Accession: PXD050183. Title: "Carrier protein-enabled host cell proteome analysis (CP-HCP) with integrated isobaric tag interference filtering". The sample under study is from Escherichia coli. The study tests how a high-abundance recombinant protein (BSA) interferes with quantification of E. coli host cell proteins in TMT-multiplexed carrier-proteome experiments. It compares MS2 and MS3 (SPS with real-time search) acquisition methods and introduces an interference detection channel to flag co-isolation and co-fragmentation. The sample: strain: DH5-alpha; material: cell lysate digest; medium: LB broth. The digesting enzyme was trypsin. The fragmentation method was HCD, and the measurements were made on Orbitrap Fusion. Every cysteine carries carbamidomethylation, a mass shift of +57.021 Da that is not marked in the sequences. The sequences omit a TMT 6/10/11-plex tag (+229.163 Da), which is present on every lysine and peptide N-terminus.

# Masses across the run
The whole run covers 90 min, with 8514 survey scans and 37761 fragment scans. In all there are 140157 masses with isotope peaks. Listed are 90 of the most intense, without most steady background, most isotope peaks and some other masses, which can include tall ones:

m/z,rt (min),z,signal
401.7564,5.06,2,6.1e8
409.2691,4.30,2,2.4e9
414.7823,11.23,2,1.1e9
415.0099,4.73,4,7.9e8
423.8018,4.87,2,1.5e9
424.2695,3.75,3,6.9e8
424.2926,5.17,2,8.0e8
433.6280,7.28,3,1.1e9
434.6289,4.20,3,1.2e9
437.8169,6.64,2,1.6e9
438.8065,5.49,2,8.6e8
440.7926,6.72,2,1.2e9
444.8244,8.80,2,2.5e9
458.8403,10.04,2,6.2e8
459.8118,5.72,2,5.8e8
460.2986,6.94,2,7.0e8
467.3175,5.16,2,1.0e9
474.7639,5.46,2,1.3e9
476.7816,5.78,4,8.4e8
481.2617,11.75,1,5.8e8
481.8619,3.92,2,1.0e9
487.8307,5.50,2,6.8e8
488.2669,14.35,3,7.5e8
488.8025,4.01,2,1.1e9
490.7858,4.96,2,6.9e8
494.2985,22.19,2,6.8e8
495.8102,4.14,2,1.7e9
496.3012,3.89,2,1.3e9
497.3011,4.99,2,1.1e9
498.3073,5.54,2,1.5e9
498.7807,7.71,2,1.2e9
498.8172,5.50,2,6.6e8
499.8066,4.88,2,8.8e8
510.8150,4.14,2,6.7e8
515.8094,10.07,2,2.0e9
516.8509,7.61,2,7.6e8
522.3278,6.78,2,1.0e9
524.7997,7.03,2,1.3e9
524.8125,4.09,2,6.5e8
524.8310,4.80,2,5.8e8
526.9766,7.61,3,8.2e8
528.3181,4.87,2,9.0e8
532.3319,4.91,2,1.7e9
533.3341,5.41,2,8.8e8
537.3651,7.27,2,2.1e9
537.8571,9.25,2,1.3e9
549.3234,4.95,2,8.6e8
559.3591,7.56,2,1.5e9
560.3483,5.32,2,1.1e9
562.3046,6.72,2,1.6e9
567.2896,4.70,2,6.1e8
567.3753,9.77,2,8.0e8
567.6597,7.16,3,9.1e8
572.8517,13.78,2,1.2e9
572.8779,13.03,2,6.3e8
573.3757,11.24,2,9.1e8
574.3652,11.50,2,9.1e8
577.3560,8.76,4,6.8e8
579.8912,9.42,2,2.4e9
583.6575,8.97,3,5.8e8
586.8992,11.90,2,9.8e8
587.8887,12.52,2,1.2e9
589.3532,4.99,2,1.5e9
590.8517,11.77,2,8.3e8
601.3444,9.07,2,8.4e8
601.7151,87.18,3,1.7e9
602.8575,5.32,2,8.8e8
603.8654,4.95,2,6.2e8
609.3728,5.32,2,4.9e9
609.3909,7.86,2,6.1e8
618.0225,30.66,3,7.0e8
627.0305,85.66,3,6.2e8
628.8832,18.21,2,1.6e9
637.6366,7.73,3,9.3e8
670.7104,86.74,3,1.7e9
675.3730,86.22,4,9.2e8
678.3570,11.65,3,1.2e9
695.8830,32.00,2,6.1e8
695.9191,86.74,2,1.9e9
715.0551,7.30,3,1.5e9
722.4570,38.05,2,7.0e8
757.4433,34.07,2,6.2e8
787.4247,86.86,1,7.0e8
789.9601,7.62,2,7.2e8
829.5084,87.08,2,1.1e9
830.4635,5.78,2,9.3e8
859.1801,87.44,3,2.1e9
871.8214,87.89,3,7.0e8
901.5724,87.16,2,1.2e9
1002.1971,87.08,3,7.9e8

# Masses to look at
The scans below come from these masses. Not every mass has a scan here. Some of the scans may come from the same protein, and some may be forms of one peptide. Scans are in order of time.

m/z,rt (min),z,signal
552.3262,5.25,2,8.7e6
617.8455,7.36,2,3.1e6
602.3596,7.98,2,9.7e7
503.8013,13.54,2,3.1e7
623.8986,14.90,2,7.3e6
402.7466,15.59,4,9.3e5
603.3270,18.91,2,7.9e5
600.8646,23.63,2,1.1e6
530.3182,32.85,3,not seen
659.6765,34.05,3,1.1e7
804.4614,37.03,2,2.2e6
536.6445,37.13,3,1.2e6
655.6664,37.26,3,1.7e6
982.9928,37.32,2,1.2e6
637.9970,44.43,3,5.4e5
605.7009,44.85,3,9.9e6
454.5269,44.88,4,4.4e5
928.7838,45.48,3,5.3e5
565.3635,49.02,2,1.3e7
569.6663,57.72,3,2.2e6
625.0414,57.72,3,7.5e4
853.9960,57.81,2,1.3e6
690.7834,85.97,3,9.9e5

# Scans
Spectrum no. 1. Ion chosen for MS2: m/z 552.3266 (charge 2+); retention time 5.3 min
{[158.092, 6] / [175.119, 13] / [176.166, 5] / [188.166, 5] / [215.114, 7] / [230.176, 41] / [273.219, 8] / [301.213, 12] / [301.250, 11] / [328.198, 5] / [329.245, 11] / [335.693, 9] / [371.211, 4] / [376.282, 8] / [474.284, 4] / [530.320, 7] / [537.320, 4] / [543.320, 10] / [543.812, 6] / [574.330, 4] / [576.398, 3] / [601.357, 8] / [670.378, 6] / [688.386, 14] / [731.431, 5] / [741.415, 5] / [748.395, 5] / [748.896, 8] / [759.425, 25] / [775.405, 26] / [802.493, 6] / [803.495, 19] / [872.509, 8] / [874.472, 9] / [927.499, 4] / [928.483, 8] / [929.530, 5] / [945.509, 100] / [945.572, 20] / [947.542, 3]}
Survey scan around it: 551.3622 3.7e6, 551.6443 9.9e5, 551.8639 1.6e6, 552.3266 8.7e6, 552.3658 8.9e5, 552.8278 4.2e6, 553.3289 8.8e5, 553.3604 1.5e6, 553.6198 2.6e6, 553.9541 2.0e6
Proposed peptide: VSNASALGR
Est. probability: 0.98
Other candidates: -
From: Succinate dehydrogenase hydrophobic membrane anchor subunit (sdhD, Q8X9A9)
Peak assignments:
175.12 y1 +R
574.33 y6
775.41 y8 +SN
329.25 b1 +V
530.32 b3 +SN
601.36 b4 +A
688.39 b5 +S
759.43 b6 +A
872.51 b7 +L
929.53 b8 +G
158.09 y1-NH3
215.11 y2-NH3
328.20 y3-NH3
335.69 y7-H2O 2+
670.38 b5-H2O
741.42 b6-H2O
301.25 a1
731.43 a6
543.32 prec-H2O 2+
543.81 prec-NH3 2+

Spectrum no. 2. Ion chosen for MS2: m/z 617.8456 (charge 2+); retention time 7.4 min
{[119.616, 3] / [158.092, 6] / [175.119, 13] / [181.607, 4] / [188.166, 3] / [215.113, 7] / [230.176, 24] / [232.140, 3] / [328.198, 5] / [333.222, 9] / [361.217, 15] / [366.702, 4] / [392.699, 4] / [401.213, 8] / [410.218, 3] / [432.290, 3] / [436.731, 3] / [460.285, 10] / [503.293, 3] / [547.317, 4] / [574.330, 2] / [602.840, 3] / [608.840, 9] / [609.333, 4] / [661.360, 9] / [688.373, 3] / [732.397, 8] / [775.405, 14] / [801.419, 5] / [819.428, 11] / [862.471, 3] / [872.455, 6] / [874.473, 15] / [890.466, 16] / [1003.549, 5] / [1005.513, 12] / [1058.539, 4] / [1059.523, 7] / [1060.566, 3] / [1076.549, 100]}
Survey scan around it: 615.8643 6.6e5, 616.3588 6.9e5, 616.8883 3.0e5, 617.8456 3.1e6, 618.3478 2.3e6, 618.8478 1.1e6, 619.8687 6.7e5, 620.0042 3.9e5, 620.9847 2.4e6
Relative to scan 1, this peptide measures about 131.04 Da heavier. Shared peaks include scan 1's y1, y6 and y8. Shifted by that mass: scan 1's b1 to 460.29 (b2 here), b3 to 661.36 (b4 here), b4 to 732.40 (b5 here), b5 to 819.43 (b6 here), b6 to 890.47 (b7 here).
Proposed peptide: MVSNASALGR
Est. probability: 0.99
Other candidates: -
From: Succinate dehydrogenase hydrophobic membrane anchor subunit (sdhD, Q8X9A9)
Peak assignments:
175.12 y1 +R
232.14 y2 +G
503.29 y5 +SAL
574.33 y6 +A
688.37 y7 +N
775.41 y8 +S
874.47 y9 +V
361.22 b1 +M
460.29 b2 +V
547.32 b3 +S
661.36 b4 +N
732.40 b5 +A
819.43 b6 +S
890.47 b7 +A
1003.55 b8 +L
1060.57 b9 +G
158.09 y1-NH3
215.11 y2-NH3
328.20 y3-NH3
801.42 b6-H2O
872.46 b7-H2O
333.22 a1
432.29 a2
862.47 a7
608.84 prec-H2O 2+
609.33 prec-NH3 2+

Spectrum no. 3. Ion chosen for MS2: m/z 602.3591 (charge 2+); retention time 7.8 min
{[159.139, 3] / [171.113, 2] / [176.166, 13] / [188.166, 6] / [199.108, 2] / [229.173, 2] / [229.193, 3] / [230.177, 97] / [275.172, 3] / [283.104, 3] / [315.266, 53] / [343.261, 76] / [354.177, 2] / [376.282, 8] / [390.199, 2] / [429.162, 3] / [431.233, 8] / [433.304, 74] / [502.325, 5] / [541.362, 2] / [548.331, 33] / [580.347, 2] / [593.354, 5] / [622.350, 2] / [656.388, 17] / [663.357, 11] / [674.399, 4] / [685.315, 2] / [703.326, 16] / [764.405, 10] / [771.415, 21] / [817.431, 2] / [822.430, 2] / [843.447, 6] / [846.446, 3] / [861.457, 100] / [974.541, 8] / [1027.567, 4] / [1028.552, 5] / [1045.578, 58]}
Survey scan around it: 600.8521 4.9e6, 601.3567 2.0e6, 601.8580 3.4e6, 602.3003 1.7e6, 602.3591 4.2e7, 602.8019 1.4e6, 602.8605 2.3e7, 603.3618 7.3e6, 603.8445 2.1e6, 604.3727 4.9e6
Proposed peptide: IPTDDGK
Est. probability: 0.60
Other candidates: IPDTDGK [0.15]
Two adjacent residues could be the other way round.
Peak assignments for the leading candidate:
376.28 y1 +K
433.30 y2 +G
548.33 y3 +D
663.36 y4 +D
764.41 y5 +T
861.46 y6 +P
431.23 y6 2+
343.26 b1 +I
541.36 b3 +PT
656.39 b4 +D
771.42 b5 +D
843.45 y6-H2O
315.27 a1
593.35 prec-H2O 2+
171.11 internal-PT-CO
199.11 internal-PT

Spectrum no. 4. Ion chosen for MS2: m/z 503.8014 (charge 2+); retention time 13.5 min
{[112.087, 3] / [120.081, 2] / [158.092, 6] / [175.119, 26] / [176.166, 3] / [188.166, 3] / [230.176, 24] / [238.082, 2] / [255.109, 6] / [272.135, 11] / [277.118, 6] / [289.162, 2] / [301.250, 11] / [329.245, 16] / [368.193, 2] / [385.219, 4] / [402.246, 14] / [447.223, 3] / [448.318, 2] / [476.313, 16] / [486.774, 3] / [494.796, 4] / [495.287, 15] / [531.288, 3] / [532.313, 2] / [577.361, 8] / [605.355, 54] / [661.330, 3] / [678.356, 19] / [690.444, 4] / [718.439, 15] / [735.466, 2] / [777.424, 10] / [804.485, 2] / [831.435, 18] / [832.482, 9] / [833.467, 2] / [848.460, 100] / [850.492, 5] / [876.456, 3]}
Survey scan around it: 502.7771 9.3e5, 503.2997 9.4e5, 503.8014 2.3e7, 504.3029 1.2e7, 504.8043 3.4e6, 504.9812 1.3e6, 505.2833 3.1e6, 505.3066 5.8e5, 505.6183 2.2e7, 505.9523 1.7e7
Proposed peptide: VFSPATR
Est. probability: 0.80
Other candidates: -
From: Lhr helicase/uracil glycosylase (lhr, P30015), if the peptide is right
Peak assignments:
175.12 y1 +R
531.29 y5
678.36 y6 +F
329.25 b1 +V
476.31 b2 +F
832.48 b6
158.09 y1-NH3
661.33 y6-NH3
448.32 a2
804.49 a6
494.80 prec-H2O 2+
495.29 prec-NH3 2+
112.09 imm. R-NH3
120.08 imm. F

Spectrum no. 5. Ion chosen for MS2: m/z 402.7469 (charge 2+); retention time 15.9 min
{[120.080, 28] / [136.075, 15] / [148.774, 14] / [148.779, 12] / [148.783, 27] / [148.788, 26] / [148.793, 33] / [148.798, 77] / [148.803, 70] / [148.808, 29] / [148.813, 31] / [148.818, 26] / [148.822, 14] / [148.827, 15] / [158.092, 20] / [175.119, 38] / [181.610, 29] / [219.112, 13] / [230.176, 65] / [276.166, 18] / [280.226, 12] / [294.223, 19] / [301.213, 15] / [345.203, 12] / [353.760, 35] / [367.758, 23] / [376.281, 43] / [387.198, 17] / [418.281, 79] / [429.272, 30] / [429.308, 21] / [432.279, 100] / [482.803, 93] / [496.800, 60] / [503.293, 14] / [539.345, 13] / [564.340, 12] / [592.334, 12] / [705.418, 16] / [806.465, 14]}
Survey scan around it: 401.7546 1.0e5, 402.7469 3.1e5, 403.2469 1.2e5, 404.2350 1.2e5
Proposed peptide: unassigned

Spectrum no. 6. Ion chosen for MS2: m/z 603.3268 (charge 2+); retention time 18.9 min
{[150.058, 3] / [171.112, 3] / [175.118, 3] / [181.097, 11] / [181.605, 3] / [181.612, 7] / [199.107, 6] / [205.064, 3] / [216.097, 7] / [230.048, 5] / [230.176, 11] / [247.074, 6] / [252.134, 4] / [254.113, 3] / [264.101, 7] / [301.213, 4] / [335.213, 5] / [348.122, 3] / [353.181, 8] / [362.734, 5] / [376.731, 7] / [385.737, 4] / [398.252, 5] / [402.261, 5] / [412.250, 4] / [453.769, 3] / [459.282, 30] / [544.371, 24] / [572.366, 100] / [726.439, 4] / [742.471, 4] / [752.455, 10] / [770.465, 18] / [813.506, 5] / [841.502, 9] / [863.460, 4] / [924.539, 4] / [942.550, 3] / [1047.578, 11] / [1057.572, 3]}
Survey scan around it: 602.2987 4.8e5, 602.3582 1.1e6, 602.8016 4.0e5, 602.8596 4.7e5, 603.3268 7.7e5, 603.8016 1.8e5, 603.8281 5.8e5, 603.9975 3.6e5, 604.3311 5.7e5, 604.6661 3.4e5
Proposed peptide: ATGLPTATNM
Est. probability: 0.99
Other candidates: -
From: Glucarate dehydratase (gudD, P0AES3)
Peak assignments:
150.06 y1 +M
264.10 y2 +N
301.21 b1 +A
402.26 b2 +T
459.28 b3 +G
572.37 b4 +L
770.47 b6 +PT
841.50 b7 +A
942.55 b8 +T
247.07 y2-NH3
348.12 y3-NH3
752.46 b6-H2O
924.54 b8-H2O
544.37 a4
742.47 a6
813.51 a7
171.11 internal-GL
181.10 internal-PT-H2O
199.11 internal-PT
216.10 internal-TN

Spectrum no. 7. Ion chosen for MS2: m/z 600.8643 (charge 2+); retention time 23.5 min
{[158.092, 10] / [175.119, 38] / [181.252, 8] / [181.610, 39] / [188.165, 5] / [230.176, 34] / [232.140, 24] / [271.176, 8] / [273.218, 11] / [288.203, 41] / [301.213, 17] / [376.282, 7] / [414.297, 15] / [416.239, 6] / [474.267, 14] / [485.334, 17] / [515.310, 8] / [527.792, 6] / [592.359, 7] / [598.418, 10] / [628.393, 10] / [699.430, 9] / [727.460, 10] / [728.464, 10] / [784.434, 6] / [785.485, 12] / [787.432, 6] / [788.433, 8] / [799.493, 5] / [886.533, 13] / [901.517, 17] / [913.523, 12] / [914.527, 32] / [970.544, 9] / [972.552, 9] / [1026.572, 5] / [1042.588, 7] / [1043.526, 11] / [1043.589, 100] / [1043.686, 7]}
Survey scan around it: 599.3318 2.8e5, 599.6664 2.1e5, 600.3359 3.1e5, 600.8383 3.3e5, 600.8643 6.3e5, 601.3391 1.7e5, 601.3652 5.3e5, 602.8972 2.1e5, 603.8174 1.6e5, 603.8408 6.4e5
Proposed peptide: ALALEGELR
Est. probability: 0.99
Other candidates: -
From: Long-chain acyl-CoA thioesterase FadM (fadM, P77712)
Peak assignments:
175.12 y1 +R
288.20 y2 +L
474.27 y4 +GE
787.43 y7 +ALE
301.21 b1 +A
414.30 b2 +L
485.33 b3 +A
598.42 b4 +L
727.46 b5 +E
913.52 b7 +GE
158.09 y1-NH3
271.18 y2-NH3
273.22 a1
592.36 prec-NH3 2+

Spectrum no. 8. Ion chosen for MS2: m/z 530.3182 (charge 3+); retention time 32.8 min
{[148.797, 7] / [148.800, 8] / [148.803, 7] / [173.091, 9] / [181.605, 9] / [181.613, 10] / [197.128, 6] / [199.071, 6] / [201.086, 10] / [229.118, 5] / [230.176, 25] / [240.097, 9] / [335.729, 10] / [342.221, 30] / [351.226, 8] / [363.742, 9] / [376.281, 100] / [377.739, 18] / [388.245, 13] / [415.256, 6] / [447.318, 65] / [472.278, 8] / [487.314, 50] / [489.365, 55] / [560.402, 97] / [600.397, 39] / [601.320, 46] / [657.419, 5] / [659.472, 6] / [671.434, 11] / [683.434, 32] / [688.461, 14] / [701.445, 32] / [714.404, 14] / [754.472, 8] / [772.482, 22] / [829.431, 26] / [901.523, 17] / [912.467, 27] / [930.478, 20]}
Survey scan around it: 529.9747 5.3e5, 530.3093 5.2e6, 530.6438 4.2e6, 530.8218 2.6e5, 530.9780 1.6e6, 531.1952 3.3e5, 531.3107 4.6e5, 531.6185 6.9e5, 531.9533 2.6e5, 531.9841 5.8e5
Proposed peptide: NAGELDTVLAK
Est. probability: 0.99
Other candidates: -
From: 3',5'-cyclic adenosine monophosphate phosphodiesterase CpdA (cpdA, P0AEW5)
Peak assignments:
376.28 y1 +K
447.32 y2 +A
560.40 y3 +L
659.47 y4 +V
415.26 b2 +NA
472.28 b3 +G
601.32 b4 +E
714.40 b5 +L
829.43 b6 +D
930.48 b7 +T
912.47 b7-H2O

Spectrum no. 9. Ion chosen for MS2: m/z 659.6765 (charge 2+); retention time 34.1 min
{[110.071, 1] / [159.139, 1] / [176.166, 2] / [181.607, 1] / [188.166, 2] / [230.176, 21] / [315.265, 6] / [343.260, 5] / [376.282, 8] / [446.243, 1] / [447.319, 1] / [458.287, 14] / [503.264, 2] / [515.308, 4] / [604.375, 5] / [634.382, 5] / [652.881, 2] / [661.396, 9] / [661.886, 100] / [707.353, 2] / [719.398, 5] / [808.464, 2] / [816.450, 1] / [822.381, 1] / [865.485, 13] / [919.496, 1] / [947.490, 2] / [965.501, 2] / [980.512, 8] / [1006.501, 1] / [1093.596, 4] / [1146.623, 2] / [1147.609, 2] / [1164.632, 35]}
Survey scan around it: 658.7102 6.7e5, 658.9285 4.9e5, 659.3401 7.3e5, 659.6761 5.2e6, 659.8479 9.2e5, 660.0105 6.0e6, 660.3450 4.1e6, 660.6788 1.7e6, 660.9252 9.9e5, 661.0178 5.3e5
Proposed peptide: none found

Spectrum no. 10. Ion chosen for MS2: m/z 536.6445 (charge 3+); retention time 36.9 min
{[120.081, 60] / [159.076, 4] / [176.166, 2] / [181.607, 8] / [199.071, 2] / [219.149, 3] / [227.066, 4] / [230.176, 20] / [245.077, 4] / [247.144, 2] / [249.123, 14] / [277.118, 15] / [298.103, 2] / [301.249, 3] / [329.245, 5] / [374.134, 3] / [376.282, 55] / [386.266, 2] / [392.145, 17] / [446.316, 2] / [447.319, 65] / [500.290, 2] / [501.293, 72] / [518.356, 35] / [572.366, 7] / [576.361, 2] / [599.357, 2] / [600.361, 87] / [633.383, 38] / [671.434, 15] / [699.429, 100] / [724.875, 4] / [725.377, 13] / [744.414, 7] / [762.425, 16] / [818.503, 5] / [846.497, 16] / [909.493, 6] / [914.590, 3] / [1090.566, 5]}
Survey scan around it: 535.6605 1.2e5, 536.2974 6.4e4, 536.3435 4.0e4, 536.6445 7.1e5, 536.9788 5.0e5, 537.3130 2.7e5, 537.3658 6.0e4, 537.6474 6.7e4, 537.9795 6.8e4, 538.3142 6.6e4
Proposed peptide: VGDVVFEDAAK
Est. probability: 0.99
Other candidates: -
From: Bifunctional protein FolD (folD, Q8XCT6)
Peak assignments:
376.28 y1 +K
447.32 y2 +A
518.36 y3 +A
633.38 y4 +D
762.43 y5 +E
909.49 y6 +F
329.25 b1 +V
386.27 b2 +G
501.29 b3 +D
600.36 b4 +V
699.43 b5 +V
846.50 b6 +F
1090.57 b8 +ED
744.41 y5-H2O
301.25 a1
572.37 a4
671.43 a5
818.50 a6
120.08 imm. F

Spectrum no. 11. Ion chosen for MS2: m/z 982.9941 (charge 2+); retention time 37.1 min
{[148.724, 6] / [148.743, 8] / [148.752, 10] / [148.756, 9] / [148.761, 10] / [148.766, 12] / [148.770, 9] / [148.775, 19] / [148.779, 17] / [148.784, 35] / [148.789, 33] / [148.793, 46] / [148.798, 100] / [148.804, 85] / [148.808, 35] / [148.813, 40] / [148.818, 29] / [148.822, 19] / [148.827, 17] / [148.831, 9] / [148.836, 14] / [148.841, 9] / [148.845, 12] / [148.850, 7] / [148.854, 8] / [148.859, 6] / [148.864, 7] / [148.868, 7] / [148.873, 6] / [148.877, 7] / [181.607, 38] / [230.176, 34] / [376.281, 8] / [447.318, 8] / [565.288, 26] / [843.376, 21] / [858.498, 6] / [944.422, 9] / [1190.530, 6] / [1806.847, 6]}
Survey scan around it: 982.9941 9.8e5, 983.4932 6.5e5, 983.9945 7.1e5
Proposed peptide: GYDYDTYTFYAK
Est. probability: 0.90
Other candidates: -
From: Inhibitor of g-type lysozyme (pliG, P76002)
Peak assignments:
376.28 y1 +K
447.32 y2 +A
858.50 y5 +TFY
565.29 b3 +GYD
843.38 b5 +YD
944.42 b6 +T
1190.53 b8-H2O

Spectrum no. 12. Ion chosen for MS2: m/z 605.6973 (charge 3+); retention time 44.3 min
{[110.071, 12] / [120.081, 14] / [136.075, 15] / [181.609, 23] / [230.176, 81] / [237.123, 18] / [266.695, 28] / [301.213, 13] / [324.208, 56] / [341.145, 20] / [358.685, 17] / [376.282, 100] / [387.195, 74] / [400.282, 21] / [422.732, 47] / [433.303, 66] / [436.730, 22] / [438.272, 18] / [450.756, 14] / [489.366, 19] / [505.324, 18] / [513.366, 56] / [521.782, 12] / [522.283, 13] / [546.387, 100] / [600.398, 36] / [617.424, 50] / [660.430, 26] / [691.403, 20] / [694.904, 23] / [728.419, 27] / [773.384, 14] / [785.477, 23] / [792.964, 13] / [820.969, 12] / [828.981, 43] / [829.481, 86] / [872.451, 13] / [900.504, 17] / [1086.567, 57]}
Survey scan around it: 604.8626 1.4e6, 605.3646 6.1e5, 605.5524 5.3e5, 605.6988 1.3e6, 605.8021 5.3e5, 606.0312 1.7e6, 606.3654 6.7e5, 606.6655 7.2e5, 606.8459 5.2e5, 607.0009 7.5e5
Proposed peptide: AHYDGVLGINIGK
Est. probability: 0.99
Other candidates: -
From: Dihydroorotate dehydrogenase (quinone) (pyrD, P0A7E2)
Peak assignments:
376.28 y1 +K
433.30 y2 +G
546.39 y3 +I
660.43 y4 +N
301.21 b1 +A
438.27 b2 +H
358.69 b4 2+ +YD
773.38 b5 +G
387.20 b5 2+
872.45 b6 +V
436.73 b6 2+
521.78 b8 2+ +LG
110.07 imm. H
136.08 imm. Y
522.28 b8 2+ iso1

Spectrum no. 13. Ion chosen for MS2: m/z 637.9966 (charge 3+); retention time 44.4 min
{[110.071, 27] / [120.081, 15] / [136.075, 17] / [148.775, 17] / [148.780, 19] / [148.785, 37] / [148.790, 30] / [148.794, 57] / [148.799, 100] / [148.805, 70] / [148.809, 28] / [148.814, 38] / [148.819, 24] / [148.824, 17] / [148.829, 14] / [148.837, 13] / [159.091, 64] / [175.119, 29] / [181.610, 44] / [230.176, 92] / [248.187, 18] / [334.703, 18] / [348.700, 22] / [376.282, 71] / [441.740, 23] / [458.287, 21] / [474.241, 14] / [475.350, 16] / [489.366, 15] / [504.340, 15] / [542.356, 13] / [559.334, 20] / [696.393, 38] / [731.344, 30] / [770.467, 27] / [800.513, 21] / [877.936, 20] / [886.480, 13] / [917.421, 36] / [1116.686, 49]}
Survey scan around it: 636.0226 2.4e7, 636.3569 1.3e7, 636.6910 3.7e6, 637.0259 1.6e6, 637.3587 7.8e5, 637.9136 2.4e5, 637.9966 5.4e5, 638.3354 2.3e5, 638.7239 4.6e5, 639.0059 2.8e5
Proposed peptide: IDTHWIWQEGNQR
Est. probability: 0.99
Other candidates: -
From: Glucarate dehydratase (gudD, P0AES3)
Peak assignments:
175.12 y1 +R
474.24 y4 +GNQ
731.34 y6 +QE
917.42 y7 +W
458.29 b2 +ID
559.33 b3 +T
696.39 b4 +H
348.70 b4 2+
441.74 b5 2+ +W
110.07 imm. H
159.09 imm. W

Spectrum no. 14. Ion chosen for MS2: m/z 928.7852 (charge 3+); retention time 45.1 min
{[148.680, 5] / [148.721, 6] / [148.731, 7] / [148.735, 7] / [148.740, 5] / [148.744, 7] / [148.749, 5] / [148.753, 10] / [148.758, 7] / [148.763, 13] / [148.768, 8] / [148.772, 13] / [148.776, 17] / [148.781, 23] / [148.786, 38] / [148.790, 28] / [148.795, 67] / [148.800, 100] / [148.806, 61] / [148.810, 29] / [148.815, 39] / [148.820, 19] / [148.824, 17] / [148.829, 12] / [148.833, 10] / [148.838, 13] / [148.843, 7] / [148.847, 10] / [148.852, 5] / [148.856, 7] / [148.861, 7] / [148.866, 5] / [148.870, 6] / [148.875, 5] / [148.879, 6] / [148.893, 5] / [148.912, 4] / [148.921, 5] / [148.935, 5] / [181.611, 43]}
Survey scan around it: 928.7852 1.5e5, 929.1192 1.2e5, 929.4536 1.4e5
Proposed peptide: unassigned

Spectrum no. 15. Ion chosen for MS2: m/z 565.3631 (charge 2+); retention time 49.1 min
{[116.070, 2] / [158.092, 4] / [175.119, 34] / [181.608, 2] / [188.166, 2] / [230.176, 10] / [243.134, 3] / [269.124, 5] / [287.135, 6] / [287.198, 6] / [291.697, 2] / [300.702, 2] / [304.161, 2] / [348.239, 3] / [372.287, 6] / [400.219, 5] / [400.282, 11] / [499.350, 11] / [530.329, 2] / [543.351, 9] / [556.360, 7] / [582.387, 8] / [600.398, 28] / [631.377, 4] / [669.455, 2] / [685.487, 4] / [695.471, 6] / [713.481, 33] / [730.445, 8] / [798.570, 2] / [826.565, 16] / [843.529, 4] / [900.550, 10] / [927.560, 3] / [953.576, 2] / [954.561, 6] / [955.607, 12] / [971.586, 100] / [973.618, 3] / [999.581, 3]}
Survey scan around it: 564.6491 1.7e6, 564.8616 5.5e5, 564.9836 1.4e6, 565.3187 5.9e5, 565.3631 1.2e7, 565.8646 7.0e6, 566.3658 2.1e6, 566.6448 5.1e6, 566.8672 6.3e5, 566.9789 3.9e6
Proposed peptide: GIVTLLER
Est. probability: 0.99
Other candidates: -
From: Bifunctional protein FolD (folD, Q8XCT6)
Peak assignments:
175.12 y1 +R
304.16 y2 +E
530.33 y4 +LL
631.38 y5 +T
730.45 y6 +V
843.53 y7 +I
400.28 b2 +GI
499.35 b3 +V
600.40 b4 +T
713.48 b5 +L
826.57 b6 +L
955.61 b7 +E
158.09 y1-NH3
287.14 y2-NH3
400.22 y3-NH3
582.39 b4-H2O
695.47 b5-H2O
372.29 a2
685.49 a5
798.57 a6
556.36 prec-H2O 2+
243.13 internal-LE

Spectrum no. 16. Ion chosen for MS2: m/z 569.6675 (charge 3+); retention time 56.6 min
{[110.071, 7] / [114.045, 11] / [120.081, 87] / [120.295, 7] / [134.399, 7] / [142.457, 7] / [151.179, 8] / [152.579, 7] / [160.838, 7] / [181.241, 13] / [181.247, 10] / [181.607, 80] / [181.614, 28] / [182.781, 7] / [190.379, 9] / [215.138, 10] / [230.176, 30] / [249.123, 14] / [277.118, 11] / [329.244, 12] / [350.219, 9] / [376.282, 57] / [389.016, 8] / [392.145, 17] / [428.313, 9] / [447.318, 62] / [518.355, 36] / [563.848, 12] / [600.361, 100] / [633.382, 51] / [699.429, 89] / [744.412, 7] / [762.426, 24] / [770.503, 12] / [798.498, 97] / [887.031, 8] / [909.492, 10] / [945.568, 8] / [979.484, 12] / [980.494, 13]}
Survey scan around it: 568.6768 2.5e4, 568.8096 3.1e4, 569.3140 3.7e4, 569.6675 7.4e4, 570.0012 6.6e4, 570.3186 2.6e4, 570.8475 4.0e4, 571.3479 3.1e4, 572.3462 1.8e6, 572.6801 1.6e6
Against scan 10, this peptide measures about 99.07 Da heavier. The peaks in common include that scan's b1, y1, y2, y3, y4, y5 and y6. Moved by the same mass: scan 10's b3 to 600.36 (b4 here), b4 to 699.43 (b5 here), b5 to 798.50 (b6 here), b6 to 945.57 (b7 here).
Proposed peptide: VVGDVVFEDAAK
Est. probability: 0.99
Other candidates: -
From: Bifunctional protein FolD (folD, Q8XCT6)
Peak assignments:
376.28 y1 +K
447.32 y2 +A
518.36 y3 +A
633.38 y4 +D
762.43 y5 +E
909.49 y6 +F
329.24 b1 +V
428.31 b2 +V
600.36 b4 +GD
699.43 b5 +V
798.50 b6 +V
945.57 b7 +F
744.41 y5-H2O
770.50 a6
120.08 imm. F

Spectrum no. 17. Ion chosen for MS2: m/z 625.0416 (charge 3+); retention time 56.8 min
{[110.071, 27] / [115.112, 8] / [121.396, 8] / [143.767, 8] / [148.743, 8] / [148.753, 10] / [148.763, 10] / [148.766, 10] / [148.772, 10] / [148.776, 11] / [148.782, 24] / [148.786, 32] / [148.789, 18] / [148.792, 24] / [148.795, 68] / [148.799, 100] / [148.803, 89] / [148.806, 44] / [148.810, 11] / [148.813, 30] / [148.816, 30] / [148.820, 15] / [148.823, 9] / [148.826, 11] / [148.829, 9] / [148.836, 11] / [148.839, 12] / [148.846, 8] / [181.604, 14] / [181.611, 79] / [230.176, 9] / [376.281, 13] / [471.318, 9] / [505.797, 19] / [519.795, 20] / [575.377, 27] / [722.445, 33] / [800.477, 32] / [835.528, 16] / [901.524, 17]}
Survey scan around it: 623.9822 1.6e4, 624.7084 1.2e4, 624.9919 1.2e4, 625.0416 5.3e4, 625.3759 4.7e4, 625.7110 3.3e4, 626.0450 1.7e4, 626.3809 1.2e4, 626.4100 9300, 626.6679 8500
Proposed peptide: LQITDTHLFAQK
Est. probability: 0.99
Other candidates: -
From: 3',5'-cyclic adenosine monophosphate phosphodiesterase CpdA (cpdA, P0AEW5)
Peak assignments:
376.28 y1 +K
575.38 y3 +AQ
722.45 y4 +F
835.53 y5 +L
471.32 b2 +LQ
800.48 b5 +ITD
901.52 b6 +T
519.80 b7 2+ +H
110.07 imm. H

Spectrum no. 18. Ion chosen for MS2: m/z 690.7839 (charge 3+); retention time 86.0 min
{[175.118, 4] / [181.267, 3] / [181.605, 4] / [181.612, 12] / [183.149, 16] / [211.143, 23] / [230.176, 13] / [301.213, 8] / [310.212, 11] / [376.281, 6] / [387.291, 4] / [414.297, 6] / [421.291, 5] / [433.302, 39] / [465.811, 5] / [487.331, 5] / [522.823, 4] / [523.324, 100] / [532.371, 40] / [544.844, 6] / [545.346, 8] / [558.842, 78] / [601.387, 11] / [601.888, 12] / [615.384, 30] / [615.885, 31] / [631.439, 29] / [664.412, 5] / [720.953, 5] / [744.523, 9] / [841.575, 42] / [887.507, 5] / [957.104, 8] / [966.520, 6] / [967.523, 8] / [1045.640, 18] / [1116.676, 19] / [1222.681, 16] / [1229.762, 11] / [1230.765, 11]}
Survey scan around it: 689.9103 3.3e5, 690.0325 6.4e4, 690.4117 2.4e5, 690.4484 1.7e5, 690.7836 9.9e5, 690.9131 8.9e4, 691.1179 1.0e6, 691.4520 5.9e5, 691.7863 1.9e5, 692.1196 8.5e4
Proposed peptide: KTLEDAIPLVVGK
Est. probability: 0.99
Other candidates: -
From: Glucarate dehydratase (gudD, P0AES3)
Peak assignments:
376.28 y1 +K
433.30 y2 +G
532.37 y3 +V
631.44 y4 +V
744.52 y5 +L
841.58 y6 +P
421.29 y6 2+
465.81 b4 2+
1045.64 b5 +D
523.32 b5 2+
1116.68 b6 +A
558.84 b6 2+
1229.76 b7 +I
615.38 b7 2+
615.89 b7 2+ iso1
1230.77 b7 iso1

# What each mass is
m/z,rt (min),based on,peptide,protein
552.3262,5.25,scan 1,VSNASALGR,sdhD
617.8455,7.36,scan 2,MVSNASALGR,sdhD
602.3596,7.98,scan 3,IPTDDGK (uncertain),-
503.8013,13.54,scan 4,VFSPATR (uncertain),"lhr, if the peptide is right"
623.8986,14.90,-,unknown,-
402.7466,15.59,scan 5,unknown,-
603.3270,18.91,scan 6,ATGLPTATNM,gudD
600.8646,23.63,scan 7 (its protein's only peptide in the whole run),ALALEGELR,fadM (rests on one peptide)
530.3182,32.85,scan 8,NAGELDTVLAK,cpdA
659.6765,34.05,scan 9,unknown,-
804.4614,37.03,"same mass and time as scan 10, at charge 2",VGDVVFEDAAK,folD
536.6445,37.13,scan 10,VGDVVFEDAAK,folD
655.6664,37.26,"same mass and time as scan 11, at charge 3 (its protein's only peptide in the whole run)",GYDYDTYTFYAK,pliG (rests on one peptide)
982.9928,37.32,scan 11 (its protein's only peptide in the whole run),GYDYDTYTFYAK,pliG (rests on one peptide)
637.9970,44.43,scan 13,IDTHWIWQEGNQR,gudD
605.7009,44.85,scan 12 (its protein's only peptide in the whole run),AHYDGVLGINIGK,pyrD (rests on one peptide)
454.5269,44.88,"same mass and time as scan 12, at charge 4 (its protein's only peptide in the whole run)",AHYDGVLGINIGK,pyrD (rests on one peptide)
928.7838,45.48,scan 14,unknown,-
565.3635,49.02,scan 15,GIVTLLER,folD
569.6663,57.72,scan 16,VVGDVVFEDAAK,folD
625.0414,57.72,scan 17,LQITDTHLFAQK,cpdA
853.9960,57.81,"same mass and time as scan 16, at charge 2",VVGDVVFEDAAK,folD
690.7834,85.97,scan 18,KTLEDAIPLVVGK,gudD

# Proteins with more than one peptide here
- Scans 1 and 2: 2 peptides of Succinate dehydrogenase hydrophobic membrane anchor subunit (sdhD, Q8X9A9). These scans cover residues 1-10 of its 115 residues.
- Scans 6, 13 and 18: 3 peptides of Glucarate dehydratase (gudD, P0AES3). These scans cover residues 63-75, 281-290 and 365-377 of its 446 residues.
- Scans 8 and 17: 2 peptides of 3',5'-cyclic adenosine monophosphate phosphodiesterase CpdA (cpdA, P0AEW5). These scans cover residues 18-29 and 182-192 of its 275 residues.
- Scans 10, 15 and 16: 3 peptides of Bifunctional protein FolD (folD, Q8XCT6). These scans cover residues 145-152 and 240-251 of its 288 residues.